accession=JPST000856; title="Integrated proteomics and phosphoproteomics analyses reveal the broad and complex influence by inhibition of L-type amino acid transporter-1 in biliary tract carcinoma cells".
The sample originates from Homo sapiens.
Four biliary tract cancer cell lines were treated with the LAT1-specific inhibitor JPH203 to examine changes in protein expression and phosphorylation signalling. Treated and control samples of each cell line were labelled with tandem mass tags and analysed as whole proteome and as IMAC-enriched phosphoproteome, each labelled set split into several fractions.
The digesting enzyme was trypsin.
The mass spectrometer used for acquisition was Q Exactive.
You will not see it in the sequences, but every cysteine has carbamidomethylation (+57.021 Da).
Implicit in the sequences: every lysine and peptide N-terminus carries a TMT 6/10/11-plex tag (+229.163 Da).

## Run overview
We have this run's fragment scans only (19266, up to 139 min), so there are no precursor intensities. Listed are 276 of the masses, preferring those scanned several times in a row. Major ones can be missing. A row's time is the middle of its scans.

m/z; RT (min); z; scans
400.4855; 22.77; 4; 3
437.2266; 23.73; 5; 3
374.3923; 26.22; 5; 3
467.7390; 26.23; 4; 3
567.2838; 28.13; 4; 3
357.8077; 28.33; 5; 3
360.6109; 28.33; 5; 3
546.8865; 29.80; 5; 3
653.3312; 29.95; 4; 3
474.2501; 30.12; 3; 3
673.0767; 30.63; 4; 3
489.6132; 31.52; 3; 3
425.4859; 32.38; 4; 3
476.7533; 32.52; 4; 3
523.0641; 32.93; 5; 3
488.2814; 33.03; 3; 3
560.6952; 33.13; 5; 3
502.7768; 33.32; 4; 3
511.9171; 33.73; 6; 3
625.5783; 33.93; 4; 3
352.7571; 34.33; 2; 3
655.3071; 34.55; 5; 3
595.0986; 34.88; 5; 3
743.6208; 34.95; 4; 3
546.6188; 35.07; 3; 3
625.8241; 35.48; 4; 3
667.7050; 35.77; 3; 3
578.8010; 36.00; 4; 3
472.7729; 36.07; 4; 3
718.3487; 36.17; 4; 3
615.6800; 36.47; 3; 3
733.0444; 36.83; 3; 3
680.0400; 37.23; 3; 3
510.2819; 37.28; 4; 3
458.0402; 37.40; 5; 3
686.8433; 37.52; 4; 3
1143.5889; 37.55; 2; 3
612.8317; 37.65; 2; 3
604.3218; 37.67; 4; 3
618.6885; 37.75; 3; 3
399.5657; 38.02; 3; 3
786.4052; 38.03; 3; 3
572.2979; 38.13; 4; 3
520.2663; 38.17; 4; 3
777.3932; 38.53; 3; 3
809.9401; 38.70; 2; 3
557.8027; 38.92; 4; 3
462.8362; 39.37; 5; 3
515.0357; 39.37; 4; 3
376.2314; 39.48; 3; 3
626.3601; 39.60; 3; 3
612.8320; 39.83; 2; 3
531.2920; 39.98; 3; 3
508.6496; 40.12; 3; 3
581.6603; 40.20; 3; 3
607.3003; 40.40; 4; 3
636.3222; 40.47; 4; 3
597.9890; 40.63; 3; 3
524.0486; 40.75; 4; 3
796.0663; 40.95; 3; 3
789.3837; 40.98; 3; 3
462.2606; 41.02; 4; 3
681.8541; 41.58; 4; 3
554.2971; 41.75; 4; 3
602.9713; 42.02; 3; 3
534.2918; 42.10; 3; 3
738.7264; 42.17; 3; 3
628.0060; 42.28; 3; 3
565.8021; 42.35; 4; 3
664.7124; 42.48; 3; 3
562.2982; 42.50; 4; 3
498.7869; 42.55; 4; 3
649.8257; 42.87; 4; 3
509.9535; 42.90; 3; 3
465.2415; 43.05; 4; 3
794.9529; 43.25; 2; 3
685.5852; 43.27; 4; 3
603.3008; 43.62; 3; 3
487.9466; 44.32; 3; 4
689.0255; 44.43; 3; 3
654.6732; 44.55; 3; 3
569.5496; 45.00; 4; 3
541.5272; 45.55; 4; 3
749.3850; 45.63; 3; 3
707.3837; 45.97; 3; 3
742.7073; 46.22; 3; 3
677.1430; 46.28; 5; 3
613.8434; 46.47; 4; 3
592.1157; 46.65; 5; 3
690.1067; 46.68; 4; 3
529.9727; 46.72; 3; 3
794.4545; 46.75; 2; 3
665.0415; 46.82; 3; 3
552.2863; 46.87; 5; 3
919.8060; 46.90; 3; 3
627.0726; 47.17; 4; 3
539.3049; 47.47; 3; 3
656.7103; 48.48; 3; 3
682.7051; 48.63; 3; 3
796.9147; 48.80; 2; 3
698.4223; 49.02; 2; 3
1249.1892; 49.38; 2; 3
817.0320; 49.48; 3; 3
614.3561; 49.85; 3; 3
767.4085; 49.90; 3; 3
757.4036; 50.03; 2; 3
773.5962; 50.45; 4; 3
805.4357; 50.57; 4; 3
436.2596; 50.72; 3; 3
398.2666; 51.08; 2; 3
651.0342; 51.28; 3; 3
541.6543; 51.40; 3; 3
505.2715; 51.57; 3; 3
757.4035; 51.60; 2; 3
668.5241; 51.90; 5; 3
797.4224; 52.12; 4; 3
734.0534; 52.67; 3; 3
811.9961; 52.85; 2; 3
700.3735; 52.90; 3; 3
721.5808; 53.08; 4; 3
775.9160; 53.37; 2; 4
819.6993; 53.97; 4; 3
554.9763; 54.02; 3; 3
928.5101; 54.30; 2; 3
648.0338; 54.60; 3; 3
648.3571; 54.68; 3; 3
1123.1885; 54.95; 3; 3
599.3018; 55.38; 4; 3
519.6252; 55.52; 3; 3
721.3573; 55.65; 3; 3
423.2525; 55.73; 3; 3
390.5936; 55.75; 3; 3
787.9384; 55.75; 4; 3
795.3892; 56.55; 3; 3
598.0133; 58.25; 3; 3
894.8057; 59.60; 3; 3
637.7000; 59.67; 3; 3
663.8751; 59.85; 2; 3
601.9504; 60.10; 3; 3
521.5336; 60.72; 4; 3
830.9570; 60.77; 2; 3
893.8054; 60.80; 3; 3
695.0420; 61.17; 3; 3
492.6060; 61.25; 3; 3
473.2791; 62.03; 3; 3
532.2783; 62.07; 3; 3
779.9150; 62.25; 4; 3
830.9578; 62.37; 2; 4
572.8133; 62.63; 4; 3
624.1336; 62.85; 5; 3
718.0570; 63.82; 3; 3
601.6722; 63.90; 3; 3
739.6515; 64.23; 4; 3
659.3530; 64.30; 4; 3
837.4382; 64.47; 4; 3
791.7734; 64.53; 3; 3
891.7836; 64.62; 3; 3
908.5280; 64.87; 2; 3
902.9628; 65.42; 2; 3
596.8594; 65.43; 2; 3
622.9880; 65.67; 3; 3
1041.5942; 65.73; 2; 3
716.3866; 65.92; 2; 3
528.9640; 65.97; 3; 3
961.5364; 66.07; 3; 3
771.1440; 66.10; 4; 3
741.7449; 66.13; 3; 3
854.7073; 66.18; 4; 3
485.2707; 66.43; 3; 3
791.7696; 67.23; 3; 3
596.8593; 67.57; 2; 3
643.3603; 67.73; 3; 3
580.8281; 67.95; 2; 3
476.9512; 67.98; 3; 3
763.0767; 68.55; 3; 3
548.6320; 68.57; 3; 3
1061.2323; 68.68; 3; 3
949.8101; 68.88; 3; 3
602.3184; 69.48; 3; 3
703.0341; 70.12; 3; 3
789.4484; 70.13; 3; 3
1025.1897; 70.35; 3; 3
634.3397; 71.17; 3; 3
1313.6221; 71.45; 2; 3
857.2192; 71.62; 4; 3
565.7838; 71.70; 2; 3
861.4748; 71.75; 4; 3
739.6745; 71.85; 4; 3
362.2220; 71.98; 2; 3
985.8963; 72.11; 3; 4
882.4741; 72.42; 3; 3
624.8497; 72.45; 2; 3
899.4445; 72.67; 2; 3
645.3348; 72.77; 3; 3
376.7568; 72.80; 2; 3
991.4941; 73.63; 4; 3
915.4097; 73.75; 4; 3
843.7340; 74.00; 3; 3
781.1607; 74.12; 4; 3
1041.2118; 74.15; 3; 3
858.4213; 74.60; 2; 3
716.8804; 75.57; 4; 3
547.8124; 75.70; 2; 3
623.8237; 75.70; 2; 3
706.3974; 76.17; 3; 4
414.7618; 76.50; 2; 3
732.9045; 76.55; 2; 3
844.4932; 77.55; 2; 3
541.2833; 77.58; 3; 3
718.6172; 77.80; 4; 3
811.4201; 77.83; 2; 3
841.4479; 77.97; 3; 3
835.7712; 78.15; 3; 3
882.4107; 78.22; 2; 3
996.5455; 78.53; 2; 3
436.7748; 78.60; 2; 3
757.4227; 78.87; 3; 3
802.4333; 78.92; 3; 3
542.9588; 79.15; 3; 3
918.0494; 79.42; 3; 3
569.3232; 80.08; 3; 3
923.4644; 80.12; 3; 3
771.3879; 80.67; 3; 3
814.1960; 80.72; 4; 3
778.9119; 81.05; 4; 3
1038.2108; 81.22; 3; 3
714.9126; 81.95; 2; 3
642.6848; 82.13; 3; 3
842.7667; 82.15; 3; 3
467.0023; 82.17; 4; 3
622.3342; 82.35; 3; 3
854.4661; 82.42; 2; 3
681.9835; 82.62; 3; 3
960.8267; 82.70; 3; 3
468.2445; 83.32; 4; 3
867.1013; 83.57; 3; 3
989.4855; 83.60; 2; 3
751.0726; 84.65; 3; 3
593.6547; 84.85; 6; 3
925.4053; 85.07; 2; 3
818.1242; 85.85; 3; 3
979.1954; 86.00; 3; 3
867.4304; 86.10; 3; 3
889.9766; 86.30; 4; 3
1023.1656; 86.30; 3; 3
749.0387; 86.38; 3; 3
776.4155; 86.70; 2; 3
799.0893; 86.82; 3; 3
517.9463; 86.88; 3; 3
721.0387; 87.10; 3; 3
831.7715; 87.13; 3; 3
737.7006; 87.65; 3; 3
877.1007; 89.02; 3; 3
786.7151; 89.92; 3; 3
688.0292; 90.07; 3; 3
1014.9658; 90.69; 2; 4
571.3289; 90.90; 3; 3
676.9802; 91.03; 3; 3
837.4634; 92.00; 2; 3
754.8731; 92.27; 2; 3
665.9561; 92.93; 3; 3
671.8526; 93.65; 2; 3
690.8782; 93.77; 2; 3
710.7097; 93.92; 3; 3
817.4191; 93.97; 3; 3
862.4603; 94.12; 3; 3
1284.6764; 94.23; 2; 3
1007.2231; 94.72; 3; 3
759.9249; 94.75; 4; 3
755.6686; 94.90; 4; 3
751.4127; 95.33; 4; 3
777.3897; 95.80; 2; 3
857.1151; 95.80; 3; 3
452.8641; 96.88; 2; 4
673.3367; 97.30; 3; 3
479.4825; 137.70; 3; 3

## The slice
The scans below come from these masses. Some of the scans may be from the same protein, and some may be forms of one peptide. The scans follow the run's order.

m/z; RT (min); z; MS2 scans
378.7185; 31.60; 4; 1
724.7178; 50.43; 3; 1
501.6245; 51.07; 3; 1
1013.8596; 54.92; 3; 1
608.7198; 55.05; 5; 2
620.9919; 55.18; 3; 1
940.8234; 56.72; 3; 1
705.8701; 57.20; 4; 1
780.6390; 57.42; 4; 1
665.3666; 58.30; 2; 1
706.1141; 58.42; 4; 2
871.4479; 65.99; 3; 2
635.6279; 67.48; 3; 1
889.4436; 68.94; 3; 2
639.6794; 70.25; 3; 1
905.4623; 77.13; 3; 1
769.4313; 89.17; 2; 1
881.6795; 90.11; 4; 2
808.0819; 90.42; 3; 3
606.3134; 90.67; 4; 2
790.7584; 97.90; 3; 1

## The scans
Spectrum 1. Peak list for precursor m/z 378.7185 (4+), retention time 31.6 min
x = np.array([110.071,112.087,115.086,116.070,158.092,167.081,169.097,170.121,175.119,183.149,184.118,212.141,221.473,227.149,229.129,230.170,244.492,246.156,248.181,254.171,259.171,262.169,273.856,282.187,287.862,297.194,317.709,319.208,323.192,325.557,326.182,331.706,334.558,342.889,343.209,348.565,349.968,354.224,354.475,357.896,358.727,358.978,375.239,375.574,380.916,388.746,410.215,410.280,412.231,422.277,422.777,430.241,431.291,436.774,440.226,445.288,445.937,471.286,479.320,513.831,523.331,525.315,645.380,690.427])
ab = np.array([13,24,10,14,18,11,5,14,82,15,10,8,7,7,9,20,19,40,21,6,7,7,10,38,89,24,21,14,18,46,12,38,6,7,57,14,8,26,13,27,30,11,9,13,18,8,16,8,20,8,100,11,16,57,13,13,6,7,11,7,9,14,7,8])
Assignments:
ion	m/z
y(1) +R	175.119
y(2) +A	246.156
y(3) +P	343.209
b(1)++ +H	184.118
b(2) +R	523.331
b(2)++	262.169
b(3)+++ +R	227.149
b(4)++ +P	388.746
b(5)++ +L	445.288
b(5)+++	297.194
y(1)-NH3	158.092
y(2)-NH3	229.129
y(3)-NH3	326.182
y(4)-H3PO4	412.231
y(5)-H3PO4	525.315
b(3)-NH3++	331.706
b(5)-NH3++	436.774
precursor-H3PO4++++	354.224
H immonium	110.071
R-NH3 immonium	112.087
tag ion	230.170
precursor-H3PO4++++ isotope	354.475
Candidate sequences:
- HRRPLIS(ph)PAR: confident, 99%
Protein: Transmembrane protein 201 (TMEM201, Q5SNT2)

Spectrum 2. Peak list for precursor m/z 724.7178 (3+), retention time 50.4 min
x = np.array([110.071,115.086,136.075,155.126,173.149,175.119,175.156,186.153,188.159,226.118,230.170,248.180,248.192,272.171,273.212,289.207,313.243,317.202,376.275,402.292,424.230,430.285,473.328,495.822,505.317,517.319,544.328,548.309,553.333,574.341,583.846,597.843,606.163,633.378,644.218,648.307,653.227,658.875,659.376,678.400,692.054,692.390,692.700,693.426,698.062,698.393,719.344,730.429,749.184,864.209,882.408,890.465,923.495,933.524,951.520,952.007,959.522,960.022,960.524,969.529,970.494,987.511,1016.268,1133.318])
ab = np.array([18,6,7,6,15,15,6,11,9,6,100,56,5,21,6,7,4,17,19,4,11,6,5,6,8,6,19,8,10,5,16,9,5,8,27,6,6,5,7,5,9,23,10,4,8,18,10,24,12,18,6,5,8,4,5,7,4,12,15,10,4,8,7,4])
Assignments:
ion	m/z
y(1) +K	376.275
y(2) +E	505.317
y(3) +Q	633.378
y(4) +P	730.429
y(5) +C	890.465
y(6) +P	987.511
b(1) +S	317.202
b(2) +L	430.285
b(3) +S	517.319
b(4) +G	574.341
y(6)-NH3	970.494
b(7)-H3PO4++	544.328
a(1)	289.207
a(2)	402.292
precursor-H3PO4+++	692.054
tag ion	230.170
Candidate sequences:
- SLSGSKS(ph)PCPQEK: leaning, 80%
- SLSGS(ph)KSPCPQEK: doubtful, 20%
Protein: Serine/arginine repetitive matrix protein 2 (SRRM2, Q9UQ35)

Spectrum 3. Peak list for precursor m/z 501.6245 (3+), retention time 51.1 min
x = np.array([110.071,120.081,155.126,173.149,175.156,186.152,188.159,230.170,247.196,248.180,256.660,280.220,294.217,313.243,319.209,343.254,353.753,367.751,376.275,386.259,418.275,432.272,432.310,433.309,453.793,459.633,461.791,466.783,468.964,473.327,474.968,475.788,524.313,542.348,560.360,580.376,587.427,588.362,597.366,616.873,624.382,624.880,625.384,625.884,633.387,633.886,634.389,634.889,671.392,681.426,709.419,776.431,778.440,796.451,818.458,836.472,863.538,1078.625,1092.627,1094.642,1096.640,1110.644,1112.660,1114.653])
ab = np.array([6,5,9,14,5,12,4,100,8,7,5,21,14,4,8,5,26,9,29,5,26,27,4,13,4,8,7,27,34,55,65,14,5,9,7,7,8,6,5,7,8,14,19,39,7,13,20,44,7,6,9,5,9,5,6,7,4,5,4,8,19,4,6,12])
Assignments: -
Candidate sequences: none found

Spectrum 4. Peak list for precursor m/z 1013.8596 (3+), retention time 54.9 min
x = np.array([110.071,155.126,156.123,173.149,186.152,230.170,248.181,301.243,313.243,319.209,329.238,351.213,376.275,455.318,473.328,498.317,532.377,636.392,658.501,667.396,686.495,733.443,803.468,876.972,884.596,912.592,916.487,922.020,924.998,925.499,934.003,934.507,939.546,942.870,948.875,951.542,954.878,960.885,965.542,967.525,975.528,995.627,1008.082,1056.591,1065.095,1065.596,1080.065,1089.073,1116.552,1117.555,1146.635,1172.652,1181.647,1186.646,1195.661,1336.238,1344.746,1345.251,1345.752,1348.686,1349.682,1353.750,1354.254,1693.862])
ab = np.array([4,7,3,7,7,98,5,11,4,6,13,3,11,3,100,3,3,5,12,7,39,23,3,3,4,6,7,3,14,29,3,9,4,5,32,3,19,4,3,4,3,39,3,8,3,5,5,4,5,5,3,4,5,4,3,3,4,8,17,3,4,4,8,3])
Assignments:
ion	m/z
y(1) +K	376.275
y(2) +P	473.328
y(3) +Y	636.392
y(4) +P	733.443
b(1) +V	329.238
b(2) +K	686.495
b(4) +PE	912.592
y(2)-H2O	455.318
y(9)-H3PO4	1146.635
y(15)-H3PO4++	924.998
b(5)-H3PO4	995.627
b(5)-H3PO4++	498.317
b(6)-H2O	1172.652
a(1)	301.243
a(2)	658.501
a(4)	884.596
PPR internal	351.213
H immonium	110.071
tag ion	230.170
y(15)-H3PO4++ isotope	925.499
Candidate sequences:
- VKPET(ph)PPRQSHSGSIS(ph)PYPK: tentative, 50%
- VKPET(ph)PPRQSHS(ph)GSISPYPK: doubtful, 20%
- VKPET(ph)PPRQSHSGS(ph)ISPYPK: doubtful, 15%
- VKPET(ph)PPRQS(ph)HSGSISPYPK: doubtful, 5%
Protein: Serine/arginine repetitive matrix protein 2 (SRRM2, Q9UQ35)

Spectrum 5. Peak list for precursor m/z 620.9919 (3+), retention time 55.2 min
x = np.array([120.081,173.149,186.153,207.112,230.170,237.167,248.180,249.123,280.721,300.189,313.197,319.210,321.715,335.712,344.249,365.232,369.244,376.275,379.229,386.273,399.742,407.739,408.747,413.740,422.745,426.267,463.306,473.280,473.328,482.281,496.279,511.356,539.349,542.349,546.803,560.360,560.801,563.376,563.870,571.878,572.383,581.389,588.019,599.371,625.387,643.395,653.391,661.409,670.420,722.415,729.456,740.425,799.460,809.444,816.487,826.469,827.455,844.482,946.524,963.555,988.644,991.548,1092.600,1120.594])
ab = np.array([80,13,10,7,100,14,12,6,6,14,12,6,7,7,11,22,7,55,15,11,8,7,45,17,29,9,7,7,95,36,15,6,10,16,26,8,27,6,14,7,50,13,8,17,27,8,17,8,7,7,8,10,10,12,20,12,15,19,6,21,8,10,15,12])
Assignments:
ion	m/z
y(1) +K	376.275
y(2) +P	473.328
y(2)++	237.167
b(1) +R	386.273
b(4) +GLN	670.420
b(4)++	335.712
b(5)++ +S	379.229
b(6) +S	844.482
b(6)++	422.745
b(7) +F	991.548
b(7)++	496.279
b(8) +E	1120.594
b(8)++	560.801
y(3)-H3PO4	542.349
y(4)-H3PO4	643.395
b(2)-NH3	426.267
b(3)-NH3	539.349
b(4)-NH3	653.391
b(5)-NH3	740.425
b(6)-H2O	826.469
b(6)-NH3	827.455
b(6)-H2O++	413.740
a(6)	816.487
a(7)	963.555
a(8)	1092.600
F immonium	120.081
tag ion	230.170
Candidate sequences:
- RGLNSSFETS(ph)PK: tentative, 60%
- RGLNSSFET(ph)SPK: doubtful, 35%
Protein: Serine/threonine-protein kinase VRK3 (VRK3, Q8IV63)

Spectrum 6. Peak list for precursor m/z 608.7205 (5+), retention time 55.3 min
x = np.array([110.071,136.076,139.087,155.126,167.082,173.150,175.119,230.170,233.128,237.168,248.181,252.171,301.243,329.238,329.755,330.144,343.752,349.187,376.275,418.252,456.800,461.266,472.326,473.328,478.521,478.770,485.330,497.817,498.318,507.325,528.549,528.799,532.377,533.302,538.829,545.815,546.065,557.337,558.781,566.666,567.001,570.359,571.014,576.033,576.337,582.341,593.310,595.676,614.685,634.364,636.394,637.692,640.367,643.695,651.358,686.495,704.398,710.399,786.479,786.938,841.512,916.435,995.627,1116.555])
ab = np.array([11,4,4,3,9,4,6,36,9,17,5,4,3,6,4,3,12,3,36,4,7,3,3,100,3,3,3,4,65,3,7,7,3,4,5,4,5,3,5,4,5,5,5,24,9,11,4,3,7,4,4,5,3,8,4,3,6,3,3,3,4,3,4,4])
Assignments:
ion	m/z
y(1) +K	376.275
y(2) +P	473.328
y(2)++	237.168
y(3) +Y	636.394
y(10)++	651.358
b(1) +V	329.238
b(2) +K	686.495
b(2)++	343.752
b(4)++ +PE	456.800
b(5)-H3PO4	995.627
b(5)-H3PO4++	498.318
a(1)	301.243
H immonium	110.071
Y immonium	136.076
tag ion	230.170
Candidate sequences:
- VKPET(ph)PPRQS(ph)HSGSISPYPK: doubtful, 35%
- VKPET(ph)PPRQSHSGSIS(ph)PYPK: doubtful, 25%
- VKPET(ph)PPRQSHS(ph)GSISPYPK: doubtful, 10%
- VKPET(ph)PPRQSHSGS(ph)ISPYPK: doubtful, 5%
Protein: Serine/arginine repetitive matrix protein 2 (SRRM2, Q9UQ35), if the peptide is right

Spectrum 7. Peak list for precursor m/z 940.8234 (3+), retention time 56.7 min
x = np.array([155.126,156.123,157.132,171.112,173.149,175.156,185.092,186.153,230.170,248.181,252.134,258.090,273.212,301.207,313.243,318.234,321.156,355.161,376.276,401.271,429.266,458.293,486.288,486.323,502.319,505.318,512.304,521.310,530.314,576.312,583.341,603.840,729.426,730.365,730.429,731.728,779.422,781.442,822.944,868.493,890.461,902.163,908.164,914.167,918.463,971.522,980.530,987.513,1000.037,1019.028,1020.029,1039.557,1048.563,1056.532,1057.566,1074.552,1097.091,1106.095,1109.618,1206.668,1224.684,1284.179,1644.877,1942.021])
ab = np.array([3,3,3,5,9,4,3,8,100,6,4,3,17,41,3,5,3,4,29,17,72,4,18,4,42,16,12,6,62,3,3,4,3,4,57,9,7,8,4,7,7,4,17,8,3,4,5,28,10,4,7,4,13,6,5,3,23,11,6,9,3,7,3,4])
Assignments:
ion	m/z
y(1) +K	376.276
y(2) +E	505.318
y(4) +PQ	730.429
y(5) +C	890.461
y(6) +P	987.513
y(7) +S	1074.552
b(1) +A	301.207
b(2) +Q	429.266
b(3) +T	530.314
b(6) +PPG	781.442
y(7)-H2O	1056.532
y(10)-H3PO4++	779.422
y(11)-H3PO4	1644.877
y(11)-H3PO4++	822.944
y(14)-H3PO4++	971.522
y(15)-H3PO4++	1000.037
y(16)-H3PO4++	1048.563
y(17)-H3PO4++	1097.091
b(3)-H2O	512.304
b(14)-H3PO4++	868.493
a(1)	273.212
a(2)	401.271
a(3)	502.319
precursor-H3PO4+++	908.164
PS internal	185.092
PPG internal	252.134
PC internal	258.090
PQE internal	355.161
tag ion	230.170
Candidate sequences:
- AQTPPGPSLSGS(ph)KSPCPQEK: tentative, 50%
- AQTPPGPSLSGSKS(ph)PCPQEK: tentative, 40%
- AQTPPGPSLS(ph)GSKSPCPQEK: doubtful, 5%
Protein: Serine/arginine repetitive matrix protein 2 (SRRM2, Q9UQ35)

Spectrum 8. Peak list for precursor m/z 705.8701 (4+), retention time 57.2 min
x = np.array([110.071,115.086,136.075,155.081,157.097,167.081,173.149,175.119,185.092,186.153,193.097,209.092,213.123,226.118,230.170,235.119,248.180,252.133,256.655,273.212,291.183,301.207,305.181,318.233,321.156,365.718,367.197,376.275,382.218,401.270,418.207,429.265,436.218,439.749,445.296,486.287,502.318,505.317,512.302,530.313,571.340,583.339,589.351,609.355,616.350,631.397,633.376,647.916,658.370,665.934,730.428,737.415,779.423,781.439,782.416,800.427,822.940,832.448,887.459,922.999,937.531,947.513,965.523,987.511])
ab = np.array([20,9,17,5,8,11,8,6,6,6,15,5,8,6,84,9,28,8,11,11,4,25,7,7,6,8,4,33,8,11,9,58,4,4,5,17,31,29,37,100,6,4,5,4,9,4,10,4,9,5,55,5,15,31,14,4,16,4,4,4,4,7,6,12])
Assignments:
ion	m/z
y(1) +K	376.275
y(2) +E	505.317
y(3) +Q	633.376
y(4) +P	730.428
y(4)++	365.718
y(6) +PC	987.511
b(1) +A	301.207
b(2) +Q	429.265
b(3) +T	530.313
b(6) +PPG	781.439
b(8) +PS	965.523
y(3)-NH3	616.350
y(10)-H3PO4++	779.423
y(11)-H3PO4++	822.940
y(13)-H3PO4++	922.999
b(3)-H2O	512.302
b(4)-H2O	609.355
b(8)-H2O	947.513
a(1)	273.212
a(2)	401.270
a(3)	502.318
a(8)	937.531
PG internal	155.081
PS-CO internal	157.097
PS-H2O internal	167.081
PS internal	185.092
PQ internal	226.118
PPG internal	252.133
PPGPS internal	436.218
SK internal	445.296
SGSK internal	589.351
tag ion	230.170
Candidate sequences:
- AQTPPGPSLSGSKS(ph)PCPQEK: leaning, 75%
- AQTPPGPSLSGS(ph)KSPCPQEK: doubtful, 20%
Protein: Serine/arginine repetitive matrix protein 2 (SRRM2, Q9UQ35)

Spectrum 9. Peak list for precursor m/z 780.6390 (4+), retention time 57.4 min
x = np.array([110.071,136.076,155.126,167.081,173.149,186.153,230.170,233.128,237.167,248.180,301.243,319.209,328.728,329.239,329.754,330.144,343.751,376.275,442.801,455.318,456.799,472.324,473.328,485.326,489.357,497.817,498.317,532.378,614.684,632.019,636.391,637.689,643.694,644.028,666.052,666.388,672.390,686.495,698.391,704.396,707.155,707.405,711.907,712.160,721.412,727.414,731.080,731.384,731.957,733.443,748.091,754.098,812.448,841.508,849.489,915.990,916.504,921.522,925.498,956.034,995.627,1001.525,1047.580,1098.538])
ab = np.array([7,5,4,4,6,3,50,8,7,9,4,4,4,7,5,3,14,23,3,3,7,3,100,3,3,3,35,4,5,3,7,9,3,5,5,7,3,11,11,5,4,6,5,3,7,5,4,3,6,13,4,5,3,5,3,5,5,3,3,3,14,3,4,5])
Assignments: -
Candidate sequences: no peptide assigned

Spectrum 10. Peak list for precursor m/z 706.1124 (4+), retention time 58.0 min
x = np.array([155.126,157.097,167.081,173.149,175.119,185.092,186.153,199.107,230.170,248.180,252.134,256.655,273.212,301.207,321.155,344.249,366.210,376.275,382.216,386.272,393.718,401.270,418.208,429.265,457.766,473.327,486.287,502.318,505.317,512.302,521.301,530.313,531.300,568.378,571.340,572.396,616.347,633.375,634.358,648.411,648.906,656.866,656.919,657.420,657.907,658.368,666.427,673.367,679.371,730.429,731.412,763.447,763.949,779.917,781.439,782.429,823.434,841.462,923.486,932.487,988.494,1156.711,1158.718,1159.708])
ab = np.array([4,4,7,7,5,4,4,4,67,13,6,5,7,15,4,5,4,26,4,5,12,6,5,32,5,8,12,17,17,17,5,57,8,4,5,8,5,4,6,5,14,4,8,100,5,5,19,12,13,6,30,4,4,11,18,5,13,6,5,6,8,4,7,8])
Assignments:
ion	m/z
y(1) +K	376.275
y(2) +E	505.317
y(3) +Q(deam)	634.358
y(4) +P	731.412
y(4)++	366.210
y(6) +PC	988.494
b(1) +A	301.207
b(2) +Q	429.265
b(3) +T	530.313
b(6) +PPG	781.439
y(3)-H2O	616.347
y(10)-H2O++	779.917
y(11)-H3PO4++	823.434
y(13)-H3PO4++	923.486
b(3)-H2O	512.302
a(1)	273.212
a(2)	401.270
a(3)	502.318
PPG internal	252.134
tag ion	230.170
Candidate sequences:
- AQTPPGPSLS(ph)GSKSPCPQ(deam)EK: fairly confident, 90%
Protein: Serine/arginine repetitive matrix protein 2 (SRRM2, Q9UQ35)

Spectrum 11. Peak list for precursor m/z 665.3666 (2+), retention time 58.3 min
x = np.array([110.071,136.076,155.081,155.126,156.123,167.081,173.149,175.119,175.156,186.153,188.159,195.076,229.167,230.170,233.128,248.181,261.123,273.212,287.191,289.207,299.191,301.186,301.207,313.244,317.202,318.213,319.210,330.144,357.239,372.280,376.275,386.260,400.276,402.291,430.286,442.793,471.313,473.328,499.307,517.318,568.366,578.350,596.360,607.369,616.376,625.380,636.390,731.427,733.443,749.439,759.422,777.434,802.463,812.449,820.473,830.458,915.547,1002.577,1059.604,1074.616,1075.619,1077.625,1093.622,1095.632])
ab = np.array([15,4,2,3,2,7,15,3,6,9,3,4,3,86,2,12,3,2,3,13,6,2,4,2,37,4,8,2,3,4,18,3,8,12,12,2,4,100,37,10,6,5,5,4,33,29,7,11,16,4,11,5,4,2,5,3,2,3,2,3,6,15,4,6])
Assignments:
ion	m/z
y(1) +K	376.275
y(2) +P	473.328
y(3) +Y	636.390
y(4) +P	733.443
b(1) +S	317.202
b(2) +I	430.286
y(5)-H3PO4	802.463
y(6)-H3PO4	915.547
b(3)-H3PO4	499.307
b(4)-H3PO4	596.360
b(5)-H3PO4	759.422
a(1)	289.207
a(2)	402.291
precursor-H3PO4++	616.376
PY-CO internal	233.128
PY internal	261.123
Y immonium	136.076
tag ion	230.170
Candidate sequences:
- SIS(ph)PYPK: confident, 99%
Protein: Serine/arginine repetitive matrix protein 2 (SRRM2, Q9UQ35) (or a close relative)

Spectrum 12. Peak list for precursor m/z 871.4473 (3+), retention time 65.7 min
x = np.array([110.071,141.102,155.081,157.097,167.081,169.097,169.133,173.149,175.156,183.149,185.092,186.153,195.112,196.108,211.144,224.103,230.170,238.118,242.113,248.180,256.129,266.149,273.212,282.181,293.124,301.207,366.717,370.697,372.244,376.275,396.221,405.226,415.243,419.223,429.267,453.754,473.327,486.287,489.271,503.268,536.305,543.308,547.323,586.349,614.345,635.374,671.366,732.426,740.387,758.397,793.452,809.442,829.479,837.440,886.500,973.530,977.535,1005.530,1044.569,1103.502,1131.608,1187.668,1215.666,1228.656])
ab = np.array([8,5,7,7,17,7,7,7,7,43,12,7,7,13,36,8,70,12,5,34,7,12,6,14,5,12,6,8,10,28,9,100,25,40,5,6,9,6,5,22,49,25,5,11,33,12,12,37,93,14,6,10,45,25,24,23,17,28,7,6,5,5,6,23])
Assignments:
ion	m/z
y(1) +K	376.275
y(2) +C	536.305
y(3) +V	635.374
y(4) +P	732.426
y(4)++	366.717
y(5) +P	829.479
y(5)++	415.243
y(6) +G	886.500
y(7) +S	973.530
y(8) +A	1044.569
y(9) +S	1131.608
y(10) +P	1228.656
b(1) +A	301.207
b(2) +A	372.244
b(3) +G	429.267
b(4) +G	486.287
b(5) +G	543.308
b(6) +A	614.345
b(7) +G	671.366
b(11)	1103.502
b(8)-H3PO4	740.387
b(9)-H3PO4	837.440
b(11)-H3PO4	1005.530
b(13)-H3PO4	1215.666
a(1)	273.212
a(6)	586.349
PA-CO internal	141.102
GP internal	155.081
PS-CO internal	157.097
PS-H2O internal	167.081
PA internal	169.097
PL-CO internal	183.149
PS internal	185.092
PP internal	195.112
PL internal	211.144
SGP-H2O internal	224.103
APS-H2O internal	238.118
SGP internal	242.113
APS internal	256.129
PPA internal	266.149
APL internal	282.181
PPAPLA internal	547.323
tag ion	230.170
Candidate sequences:
- AAGGGAGS(ph)PPAPLAPSASGPPVCK: confident, 99%
Protein: Coiled-coil domain-containing protein 120 (CCDC120, Q96HB5)

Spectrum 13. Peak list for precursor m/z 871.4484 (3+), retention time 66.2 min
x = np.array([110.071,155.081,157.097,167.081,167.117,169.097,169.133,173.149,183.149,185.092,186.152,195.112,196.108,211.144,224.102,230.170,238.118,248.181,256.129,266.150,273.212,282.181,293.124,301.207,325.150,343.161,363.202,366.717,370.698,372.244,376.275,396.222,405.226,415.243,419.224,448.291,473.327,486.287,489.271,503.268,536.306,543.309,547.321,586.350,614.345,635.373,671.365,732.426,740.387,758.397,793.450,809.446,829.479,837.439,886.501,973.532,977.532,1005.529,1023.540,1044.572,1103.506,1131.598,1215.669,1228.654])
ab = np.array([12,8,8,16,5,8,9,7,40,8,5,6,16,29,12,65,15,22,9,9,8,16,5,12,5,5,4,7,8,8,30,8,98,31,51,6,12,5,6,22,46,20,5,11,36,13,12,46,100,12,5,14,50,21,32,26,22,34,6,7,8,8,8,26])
The same precursor as scan 12. Shared peaks include that scan's y(4)++, y(5), y(5)++, y(6), y(7), y(8), y(9) and y(10).
Assignments:
ion	m/z
y(1) +K	376.275
y(2) +C	536.306
y(3) +V	635.373
y(4) +P	732.426
y(4)++	366.717
y(5) +P	829.479
y(5)++	415.243
y(6) +G	886.501
y(7) +S	973.532
y(8) +A	1044.572
y(9) +S	1131.598
y(10) +P	1228.654
b(1) +A	301.207
b(2) +A	372.244
b(4) +GG	486.287
b(5) +G	543.309
b(6) +A	614.345
b(7) +G	671.365
b(11)	1103.506
b(8)-H3PO4	740.387
b(9)-H3PO4	837.439
b(11)-H3PO4	1005.529
b(13)-H3PO4	1215.669
a(1)	273.212
a(6)	586.350
GP internal	155.081
PS-CO internal	157.097
PS-H2O internal	167.081
PP-CO internal	167.117
PA internal	169.097
PL-CO internal	183.149
PS internal	185.092
PP internal	195.112
PL internal	211.144
APS-H2O internal	238.118
APS internal	256.129
PPA internal	266.150
APL internal	282.181
PSAS internal	343.161
PPAP internal	363.202
PPAPLA internal	547.321
tag ion	230.170
Candidate sequences:
- AAGGGAGS(ph)PPAPLAPSASGPPVCK: confident, 99%
Protein: Coiled-coil domain-containing protein 120 (CCDC120, Q96HB5)

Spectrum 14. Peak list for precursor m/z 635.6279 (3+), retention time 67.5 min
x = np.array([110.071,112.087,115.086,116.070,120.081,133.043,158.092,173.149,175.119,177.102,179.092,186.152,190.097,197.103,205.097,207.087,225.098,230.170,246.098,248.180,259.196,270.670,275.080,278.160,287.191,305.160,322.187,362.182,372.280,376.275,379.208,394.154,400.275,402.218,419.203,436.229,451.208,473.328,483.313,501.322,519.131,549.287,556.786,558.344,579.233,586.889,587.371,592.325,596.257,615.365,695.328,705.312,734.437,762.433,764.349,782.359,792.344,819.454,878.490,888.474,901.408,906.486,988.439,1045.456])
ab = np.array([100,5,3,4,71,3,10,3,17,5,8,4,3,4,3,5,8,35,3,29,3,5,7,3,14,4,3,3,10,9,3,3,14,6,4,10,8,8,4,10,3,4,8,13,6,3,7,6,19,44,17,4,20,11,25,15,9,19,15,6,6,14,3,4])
Assignments:
ion	m/z
y(1) +R	175.119
y(2) +F	322.187
y(3) +G	379.208
y(4) +G	436.229
y(5) +C	596.257
y(6) +V	695.328
b(1) +G	287.191
b(2) +L	400.275
b(3) +T	501.322
b(4) +G	558.344
b(5) +G	615.365
b(6) +F	762.433
b(7) +G	819.454
b(8) +S	906.486
b(14)++	792.344
y(1)-NH3	158.092
y(2)-NH3	305.160
y(3)-NH3	362.182
y(4)-NH3	419.203
y(5)-NH3	579.233
y(7)-H3PO4	764.349
y(8)-H3PO4	901.408
y(8)-H3PO4++	451.208
y(9)-H3PO4	988.439
y(10)-H3PO4	1045.456
b(3)-H2O	483.313
b(8)-H2O	888.474
b(10)-H3PO4++	556.786
a(1)	259.196
a(2)	372.280
a(3)	473.328
a(5)	587.371
a(6)	734.437
a(8)	878.490
GF-CO internal	177.102
SH-CO internal	197.103
GF internal	205.097
SH-H2O internal	207.087
SH internal	225.098
CGG internal	275.080
H immonium	110.071
R-NH3 immonium	112.087
F immonium	120.081
C(cam) immonium	133.043
tag ion	230.170
Candidate sequences:
- GLTGGFGSHS(ph)VCGGFR: confident, 98%
Protein: Keratin, type II cuticular Hb3 (KRT83, P78385) (or a close relative), a common contaminant

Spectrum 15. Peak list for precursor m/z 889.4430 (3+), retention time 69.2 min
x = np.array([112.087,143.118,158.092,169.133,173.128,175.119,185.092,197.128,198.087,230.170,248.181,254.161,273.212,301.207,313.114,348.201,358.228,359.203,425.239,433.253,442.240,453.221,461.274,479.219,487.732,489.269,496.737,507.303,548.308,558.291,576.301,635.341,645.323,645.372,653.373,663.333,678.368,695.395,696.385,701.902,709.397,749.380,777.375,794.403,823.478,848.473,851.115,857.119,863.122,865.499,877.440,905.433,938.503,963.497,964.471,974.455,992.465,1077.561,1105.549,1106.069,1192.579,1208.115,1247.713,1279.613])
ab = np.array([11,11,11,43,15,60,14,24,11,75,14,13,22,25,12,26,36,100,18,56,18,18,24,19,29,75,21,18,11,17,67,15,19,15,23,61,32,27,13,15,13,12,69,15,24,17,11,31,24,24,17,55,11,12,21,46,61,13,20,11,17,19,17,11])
Assignments:
ion	m/z
y(1) +R	175.119
y(3) +PS	359.203
b(1) +A	301.207
b(2) +G	358.228
b(3) +M	489.269
b(4) +S	576.301
b(5) +S	663.333
b(6) +N	777.375
b(7) +Q	905.433
b(8) +S	992.465
b(9) +I	1105.549
b(10) +S	1192.579
b(11) +S	1279.613
y(1)-NH3	158.092
y(4)-H3PO4	442.240
y(6)-H3PO4	695.395
y(6)-H3PO4++	348.201
y(8)-H3PO4	865.499
y(8)-H3PO4++	433.253
y(12)-H3PO4++	645.372
y(21)-H3PO4++	1106.069
b(4)-H2O	558.291
b(5)-H2O	645.323
b(8)-H2O	974.455
a(1)	273.212
a(3)	461.274
a(4)	548.308
a(5)	635.341
a(6)	749.380
a(7)	877.440
a(8)	964.471
a(9)	1077.561
PV-CO internal	169.133
SP internal	185.092
PV internal	197.128
PR internal	254.161
PVLD internal	425.239
R-NH3 immonium	112.087
tag ion	230.170
Candidate sequences:
- AGMSSNQSISSPVLDAVPRT(ph)PSR: confident, 98%
Protein: Serine/arginine repetitive matrix protein 2 (SRRM2, Q9UQ35)

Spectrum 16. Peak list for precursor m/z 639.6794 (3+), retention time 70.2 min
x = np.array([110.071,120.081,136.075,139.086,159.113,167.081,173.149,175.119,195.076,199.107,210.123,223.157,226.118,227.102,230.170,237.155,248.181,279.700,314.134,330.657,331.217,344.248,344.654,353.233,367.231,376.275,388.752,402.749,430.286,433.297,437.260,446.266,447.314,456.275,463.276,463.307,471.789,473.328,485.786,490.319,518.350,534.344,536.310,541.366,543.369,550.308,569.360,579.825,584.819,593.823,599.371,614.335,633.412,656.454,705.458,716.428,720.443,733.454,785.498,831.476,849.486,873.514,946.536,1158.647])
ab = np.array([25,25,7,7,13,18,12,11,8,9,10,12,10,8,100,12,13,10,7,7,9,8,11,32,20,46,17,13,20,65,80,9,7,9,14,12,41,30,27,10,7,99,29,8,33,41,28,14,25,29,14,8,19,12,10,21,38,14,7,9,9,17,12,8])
Assignments:
ion	m/z
y(1) +K	376.275
y(2) +G	433.297
y(3) +T	534.344
y(4) +V	633.412
y(5) +S	720.443
y(6) +E	849.486
y(7) +P	946.536
b(2)++ +RS	237.155
b(4) +IF	733.454
b(4)++	367.231
b(5)++ +A	402.749
y(6)-H2O	831.476
b(2)-NH3	456.275
b(3)-NH3	569.360
b(4)-NH3	716.428
b(6)-H3PO4	873.514
b(6)-H3PO4++	437.260
b(7)-H3PO4++	485.786
b(8)-H3PO4++	550.308
b(9)-H3PO4++	593.823
a(4)	705.458
PE-CO internal	199.107
PE internal	227.102
PES internal	314.134
F immonium	120.081
tag ion	230.170
Candidate sequences:
- RSIFAS(ph)PESVTGK: confident, 99%
Protein: Survival of motor neuron-related-splicing factor 30 (SMNDC1, O75940)

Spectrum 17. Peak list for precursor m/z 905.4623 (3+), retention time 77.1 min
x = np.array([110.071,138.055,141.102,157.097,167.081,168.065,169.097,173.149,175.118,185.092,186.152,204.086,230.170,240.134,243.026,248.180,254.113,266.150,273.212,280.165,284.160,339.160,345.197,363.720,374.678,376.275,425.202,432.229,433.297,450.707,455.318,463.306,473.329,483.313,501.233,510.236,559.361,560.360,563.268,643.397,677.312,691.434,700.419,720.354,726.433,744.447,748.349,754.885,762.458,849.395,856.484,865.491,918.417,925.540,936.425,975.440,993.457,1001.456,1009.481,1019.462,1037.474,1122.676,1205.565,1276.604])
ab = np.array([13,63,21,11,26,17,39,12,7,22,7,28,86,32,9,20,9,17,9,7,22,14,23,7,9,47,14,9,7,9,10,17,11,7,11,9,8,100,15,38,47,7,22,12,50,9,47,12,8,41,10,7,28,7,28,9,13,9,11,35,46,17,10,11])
Assignments:
ion	m/z
y(1) +K	376.275
y(2) +S	463.306
y(3) +P	560.360
b(1) +D	345.197
b(2) +S	432.229
b(3) +M	563.268
b(4) +N	677.312
b(5) +A	748.349
b(6) +T	849.395
b(7) +S	936.425
b(8) +T	1037.474
b(10) +PA	1205.565
b(11) +A	1276.604
y(4)-H3PO4	643.397
y(5)-H3PO4	744.447
b(7)-H2O	918.417
b(8)-H2O	1019.462
a(5)	720.354
a(8)	1009.481
PA-CO internal	141.102
SP-CO internal	157.097
SP-H2O internal	167.081
PA internal	169.097
SP internal	185.092
PAA internal	240.134
PSV-H2O internal	266.150
PSV internal	284.160
tag ion	230.170
Candidate sequences:
- DSMNATSTPAALSPSVLTT(ph)PSK: fairly confident, 90%
- DSMNATSTPAALS(ph)PSVLTTPSK: doubtful, 5%
Protein: Protein HIRA (HIRA, P54198)

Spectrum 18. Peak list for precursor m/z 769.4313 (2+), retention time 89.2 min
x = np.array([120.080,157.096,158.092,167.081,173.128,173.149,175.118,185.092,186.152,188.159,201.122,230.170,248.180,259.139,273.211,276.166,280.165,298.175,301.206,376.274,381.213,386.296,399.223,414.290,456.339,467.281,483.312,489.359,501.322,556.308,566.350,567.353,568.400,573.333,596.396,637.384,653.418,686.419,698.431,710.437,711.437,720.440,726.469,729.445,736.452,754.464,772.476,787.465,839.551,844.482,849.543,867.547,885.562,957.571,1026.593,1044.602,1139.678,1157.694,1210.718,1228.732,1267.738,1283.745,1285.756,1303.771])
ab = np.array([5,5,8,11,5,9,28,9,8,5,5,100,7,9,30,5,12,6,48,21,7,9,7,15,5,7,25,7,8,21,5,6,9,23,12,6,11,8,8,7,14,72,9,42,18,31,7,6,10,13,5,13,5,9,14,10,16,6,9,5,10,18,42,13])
Assignments:
ion	m/z
y(1) +R	175.118
y(2) +T	276.166
y(5) +PSL	573.333
y(6) +I	686.419
y(7) +T	787.465
y(8) +G	844.482
y(9) +L	957.571
b(1) +A	301.206
b(2) +L	414.290
y(1)-NH3	158.092
y(2)-NH3	259.139
y(5)-NH3	556.308
y(10)-H3PO4	1026.593
y(11)-H3PO4	1139.678
b(3)-H3PO4	483.312
b(4)-H3PO4	596.396
b(5)-H3PO4	653.418
b(6)-H3PO4	754.464
b(7)-H3PO4	867.547
a(1)	273.211
a(2)	386.296
precursor-H3PO4++	720.440
PS-CO internal	157.096
PS-H2O internal	167.081
SL-CO internal	173.128
PS internal	185.092
SL internal	201.122
IPS-H2O internal	280.165
IPS internal	298.175
TIPS internal	399.223
tag ion	230.170
Candidate sequences:
- ALS(ph)LGTIPSLTR: confident, 99%
Protein: Transmembrane protein 201 (TMEM201, Q5SNT2)

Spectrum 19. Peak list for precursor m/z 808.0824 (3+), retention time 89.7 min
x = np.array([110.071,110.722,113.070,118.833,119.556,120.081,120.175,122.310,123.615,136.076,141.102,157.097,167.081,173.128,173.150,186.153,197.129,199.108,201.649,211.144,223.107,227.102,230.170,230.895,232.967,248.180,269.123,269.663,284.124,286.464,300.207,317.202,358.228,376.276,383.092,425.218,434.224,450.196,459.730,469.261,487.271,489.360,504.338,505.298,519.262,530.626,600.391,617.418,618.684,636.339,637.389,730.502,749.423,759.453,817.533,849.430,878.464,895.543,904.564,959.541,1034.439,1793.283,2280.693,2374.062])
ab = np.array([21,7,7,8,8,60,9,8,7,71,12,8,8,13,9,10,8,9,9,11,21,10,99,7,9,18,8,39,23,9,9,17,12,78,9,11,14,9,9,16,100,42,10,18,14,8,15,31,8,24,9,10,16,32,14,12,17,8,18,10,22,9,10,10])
Assignments:
ion	m/z
y(1) +K	376.276
y(2) +L	489.360
y(3) +Q	617.418
y(4) +L	730.502
y(5) +S	817.533
y(6) +S	904.564
b(1) +S	317.202
y(3)-NH3	600.391
b(3)-H3PO4	487.271
b(8)-H2O	1034.439
PGE internal	284.124
F immonium	120.081
Y immonium	136.076
tag ion	230.170
Candidate sequences:
- SST(ph)PPGESYFGVSSLQLK: leaning, 75%
- SS(ph)TPPGESYFGVSSLQLK: doubtful, 15%
Protein: Serine/arginine repetitive matrix protein 2 (SRRM2, Q9UQ35)

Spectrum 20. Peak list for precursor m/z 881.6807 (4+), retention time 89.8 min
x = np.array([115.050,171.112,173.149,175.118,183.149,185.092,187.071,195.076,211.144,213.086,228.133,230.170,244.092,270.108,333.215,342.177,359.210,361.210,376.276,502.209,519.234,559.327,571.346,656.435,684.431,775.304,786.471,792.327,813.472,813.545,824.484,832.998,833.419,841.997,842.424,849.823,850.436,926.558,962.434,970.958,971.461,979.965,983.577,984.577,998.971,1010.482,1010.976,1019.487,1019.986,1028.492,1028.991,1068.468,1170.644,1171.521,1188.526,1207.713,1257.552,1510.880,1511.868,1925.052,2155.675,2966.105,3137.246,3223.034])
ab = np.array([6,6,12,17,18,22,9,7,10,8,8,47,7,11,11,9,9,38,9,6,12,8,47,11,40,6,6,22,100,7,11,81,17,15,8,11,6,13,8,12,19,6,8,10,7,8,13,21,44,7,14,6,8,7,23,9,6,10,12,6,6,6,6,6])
Assignments: -
Candidate sequences: unassigned

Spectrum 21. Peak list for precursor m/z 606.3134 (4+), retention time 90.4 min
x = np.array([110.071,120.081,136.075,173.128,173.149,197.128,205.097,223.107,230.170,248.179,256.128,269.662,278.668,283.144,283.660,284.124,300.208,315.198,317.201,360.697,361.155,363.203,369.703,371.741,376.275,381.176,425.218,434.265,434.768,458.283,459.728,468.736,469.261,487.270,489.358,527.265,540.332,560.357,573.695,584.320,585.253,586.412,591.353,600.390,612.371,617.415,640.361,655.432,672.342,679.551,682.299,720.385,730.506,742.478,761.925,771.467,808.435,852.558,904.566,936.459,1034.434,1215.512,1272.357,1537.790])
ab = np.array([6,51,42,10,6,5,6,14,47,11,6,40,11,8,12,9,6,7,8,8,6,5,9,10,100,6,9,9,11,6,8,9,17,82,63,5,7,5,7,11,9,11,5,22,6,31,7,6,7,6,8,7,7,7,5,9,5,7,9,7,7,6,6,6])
Assignments:
ion	m/z
y(1) +K	376.275
y(2) +L	489.358
y(3) +Q	617.415
y(4) +L	730.506
y(6) +SS	904.566
y(17)++++	527.265
b(1) +S	317.201
b(3) +ST(ph)	585.253
b(4) +P	682.299
b(9)	1215.512
y(3)-NH3	600.390
b(3)-H3PO4	487.270
b(4)-H3PO4	584.320
b(8)-H2O	1034.434
FG internal	205.097
PGE internal	284.124
PPGE internal	381.176
F immonium	120.081
Y immonium	136.075
tag ion	230.170
Candidate sequences:
- SST(ph)PPGESYFGVSSLQLK: tentative, 60%
- SS(ph)TPPGESYFGVSSLQLK: tentative, 40%
Protein: Serine/arginine repetitive matrix protein 2 (SRRM2, Q9UQ35)

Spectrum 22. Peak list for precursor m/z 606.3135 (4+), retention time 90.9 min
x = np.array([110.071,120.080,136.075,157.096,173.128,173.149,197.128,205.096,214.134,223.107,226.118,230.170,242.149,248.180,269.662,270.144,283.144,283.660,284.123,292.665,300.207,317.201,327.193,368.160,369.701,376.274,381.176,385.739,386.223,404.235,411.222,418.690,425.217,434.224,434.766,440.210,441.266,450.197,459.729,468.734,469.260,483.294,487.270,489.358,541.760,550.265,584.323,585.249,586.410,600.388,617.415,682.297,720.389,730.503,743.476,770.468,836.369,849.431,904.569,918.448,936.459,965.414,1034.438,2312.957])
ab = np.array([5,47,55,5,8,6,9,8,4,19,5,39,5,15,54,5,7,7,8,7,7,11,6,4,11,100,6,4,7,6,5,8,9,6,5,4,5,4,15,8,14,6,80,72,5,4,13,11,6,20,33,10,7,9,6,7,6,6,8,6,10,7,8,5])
Assignments:
ion	m/z
y(1) +K	376.274
y(2) +L	489.358
y(3) +Q	617.415
y(4) +L	730.503
y(6) +SS	904.569
b(1) +S	317.201
b(2) +S	404.235
b(3) +T(ph)	585.249
b(4) +P	682.297
b(6) +PG	836.369
b(7) +E	965.414
y(3)-NH3	600.388
b(2)-H2O	386.223
b(3)-H3PO4	487.270
b(4)-H3PO4	584.323
b(8)-H2O	1034.438
GV internal	157.096
FG internal	205.096
LQ internal	242.149
PGE internal	284.123
YFG internal	368.160
PPGE internal	381.176
F immonium	120.080
Y immonium	136.075
tag ion	230.170
Candidate sequences:
- SST(ph)PPGESYFGVSSLQLK: fairly confident, 90%
- SS(ph)TPPGESYFGVSSLQLK: doubtful, 10%
Protein: Serine/arginine repetitive matrix protein 2 (SRRM2, Q9UQ35)

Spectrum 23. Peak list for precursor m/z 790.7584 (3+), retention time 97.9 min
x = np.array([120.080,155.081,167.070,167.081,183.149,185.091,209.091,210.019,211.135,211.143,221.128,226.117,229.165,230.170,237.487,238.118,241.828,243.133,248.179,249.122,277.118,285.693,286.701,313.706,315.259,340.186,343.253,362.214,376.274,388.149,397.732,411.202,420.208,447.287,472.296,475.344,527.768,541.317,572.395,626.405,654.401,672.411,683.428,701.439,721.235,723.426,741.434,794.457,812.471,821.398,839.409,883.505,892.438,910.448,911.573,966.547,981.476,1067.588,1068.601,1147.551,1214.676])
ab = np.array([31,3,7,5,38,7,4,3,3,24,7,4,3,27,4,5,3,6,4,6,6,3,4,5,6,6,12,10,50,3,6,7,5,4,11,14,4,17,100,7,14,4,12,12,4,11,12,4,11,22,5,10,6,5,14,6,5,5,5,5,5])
Assignments:
ion	m/z
y(1) +K	376.274
y(2) +V	475.344
y(3) +P	572.395
y(3)++	286.701
y(4) +E	701.439
y(6) +PL	911.573
b(1) +L	343.253
b(2) +E	472.296
b(5) +S(ph)LS	839.409
b(6) +A	910.448
b(7) +A	981.476
y(4)-H2O	683.428
y(6)-H2O++	447.287
b(3)-H3PO4	541.317
b(4)-H3PO4	654.401
b(5)-H3PO4	741.434
b(5)-H2O	821.398
b(6)-H3PO4	812.471
b(6)-H2O	892.438
b(7)-H3PO4	883.505
a(1)	315.259
PL-CO internal	183.149
PL internal	211.143
TF-CO internal	221.128
LE internal	243.133
TF internal	249.122
FE internal	277.118
EPL internal	340.186
F immonium	120.080
tag ion	230.170
Candidate sequences:
- LES(ph)LSAATTFEPLEPVK: confident, 98%
Protein: Nuclear pore complex protein Nup93 (NUP93, Q8N1F7)

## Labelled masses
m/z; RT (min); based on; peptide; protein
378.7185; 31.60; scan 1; HRRPLIS(ph)PAR; TMEM201
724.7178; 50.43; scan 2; SLSGSKS(ph)PCPQEK (site uncertain); SRRM2
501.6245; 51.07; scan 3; unknown; -
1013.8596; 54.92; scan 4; VKPET(ph)PPRQSHSGSIS(ph)PYPK (site uncertain); SRRM2
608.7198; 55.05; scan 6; VKPET(ph)PPRQS(ph)HSGSISPYPK (only a guess); SRRM2, if the peptide is right
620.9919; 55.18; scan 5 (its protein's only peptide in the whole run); RGLNSSFETS(ph)PK (site uncertain); VRK3 (rests on one peptide)
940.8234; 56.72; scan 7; AQTPPGPSLSGS(ph)KSPCPQEK (site uncertain); SRRM2
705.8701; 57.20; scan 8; AQTPPGPSLSGSKS(ph)PCPQEK (site uncertain); SRRM2
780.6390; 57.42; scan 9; unknown; -
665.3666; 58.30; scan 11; SIS(ph)PYPK; SRRM2 (or a close relative)
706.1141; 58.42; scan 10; AQTPPGPSLS(ph)GSKSPCPQ(deam)EK; SRRM2
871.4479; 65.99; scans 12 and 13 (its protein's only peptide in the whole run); AAGGGAGS(ph)PPAPLAPSASGPPVCK; CCDC120 (rests on one peptide)
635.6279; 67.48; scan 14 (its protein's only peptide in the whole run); GLTGGFGSHS(ph)VCGGFR; KRT83 (or a close relative), a contaminant (rests on one peptide)
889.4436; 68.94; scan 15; AGMSSNQSISSPVLDAVPRT(ph)PSR; SRRM2
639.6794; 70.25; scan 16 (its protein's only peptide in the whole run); RSIFAS(ph)PESVTGK; SMNDC1 (rests on one peptide)
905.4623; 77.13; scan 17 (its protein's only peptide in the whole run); DSMNATSTPAALSPSVLTT(ph)PSK (site uncertain); HIRA (rests on one peptide)
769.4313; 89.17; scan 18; ALS(ph)LGTIPSLTR; TMEM201
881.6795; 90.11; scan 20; unknown; -
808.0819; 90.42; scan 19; SST(ph)PPGESYFGVSSLQLK (site uncertain); SRRM2
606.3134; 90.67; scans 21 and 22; SST(ph)PPGESYFGVSSLQLK (site uncertain); SRRM2
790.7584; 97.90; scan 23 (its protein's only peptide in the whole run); LES(ph)LSAATTFEPLEPVK; NUP93 (rests on one peptide)

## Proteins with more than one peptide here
- Scans 1 and 18: 2 peptides of Transmembrane protein 201 (TMEM201, Q5SNT2). These scans cover residues 452-463 and 523-532 of its 666 residues.
- Scans 2, 4, 7, 8, 10, 11, 15, 19, 21 and 22: 6 peptides of Serine/arginine repetitive matrix protein 2 (SRRM2, Q9UQ35). These scans cover residues 979-998, 1001-1020, 1041-1058 and 1394-1416 of its 2752 residues. 1 of the peptides could also come from a close relative. Scan 6 may belong here too.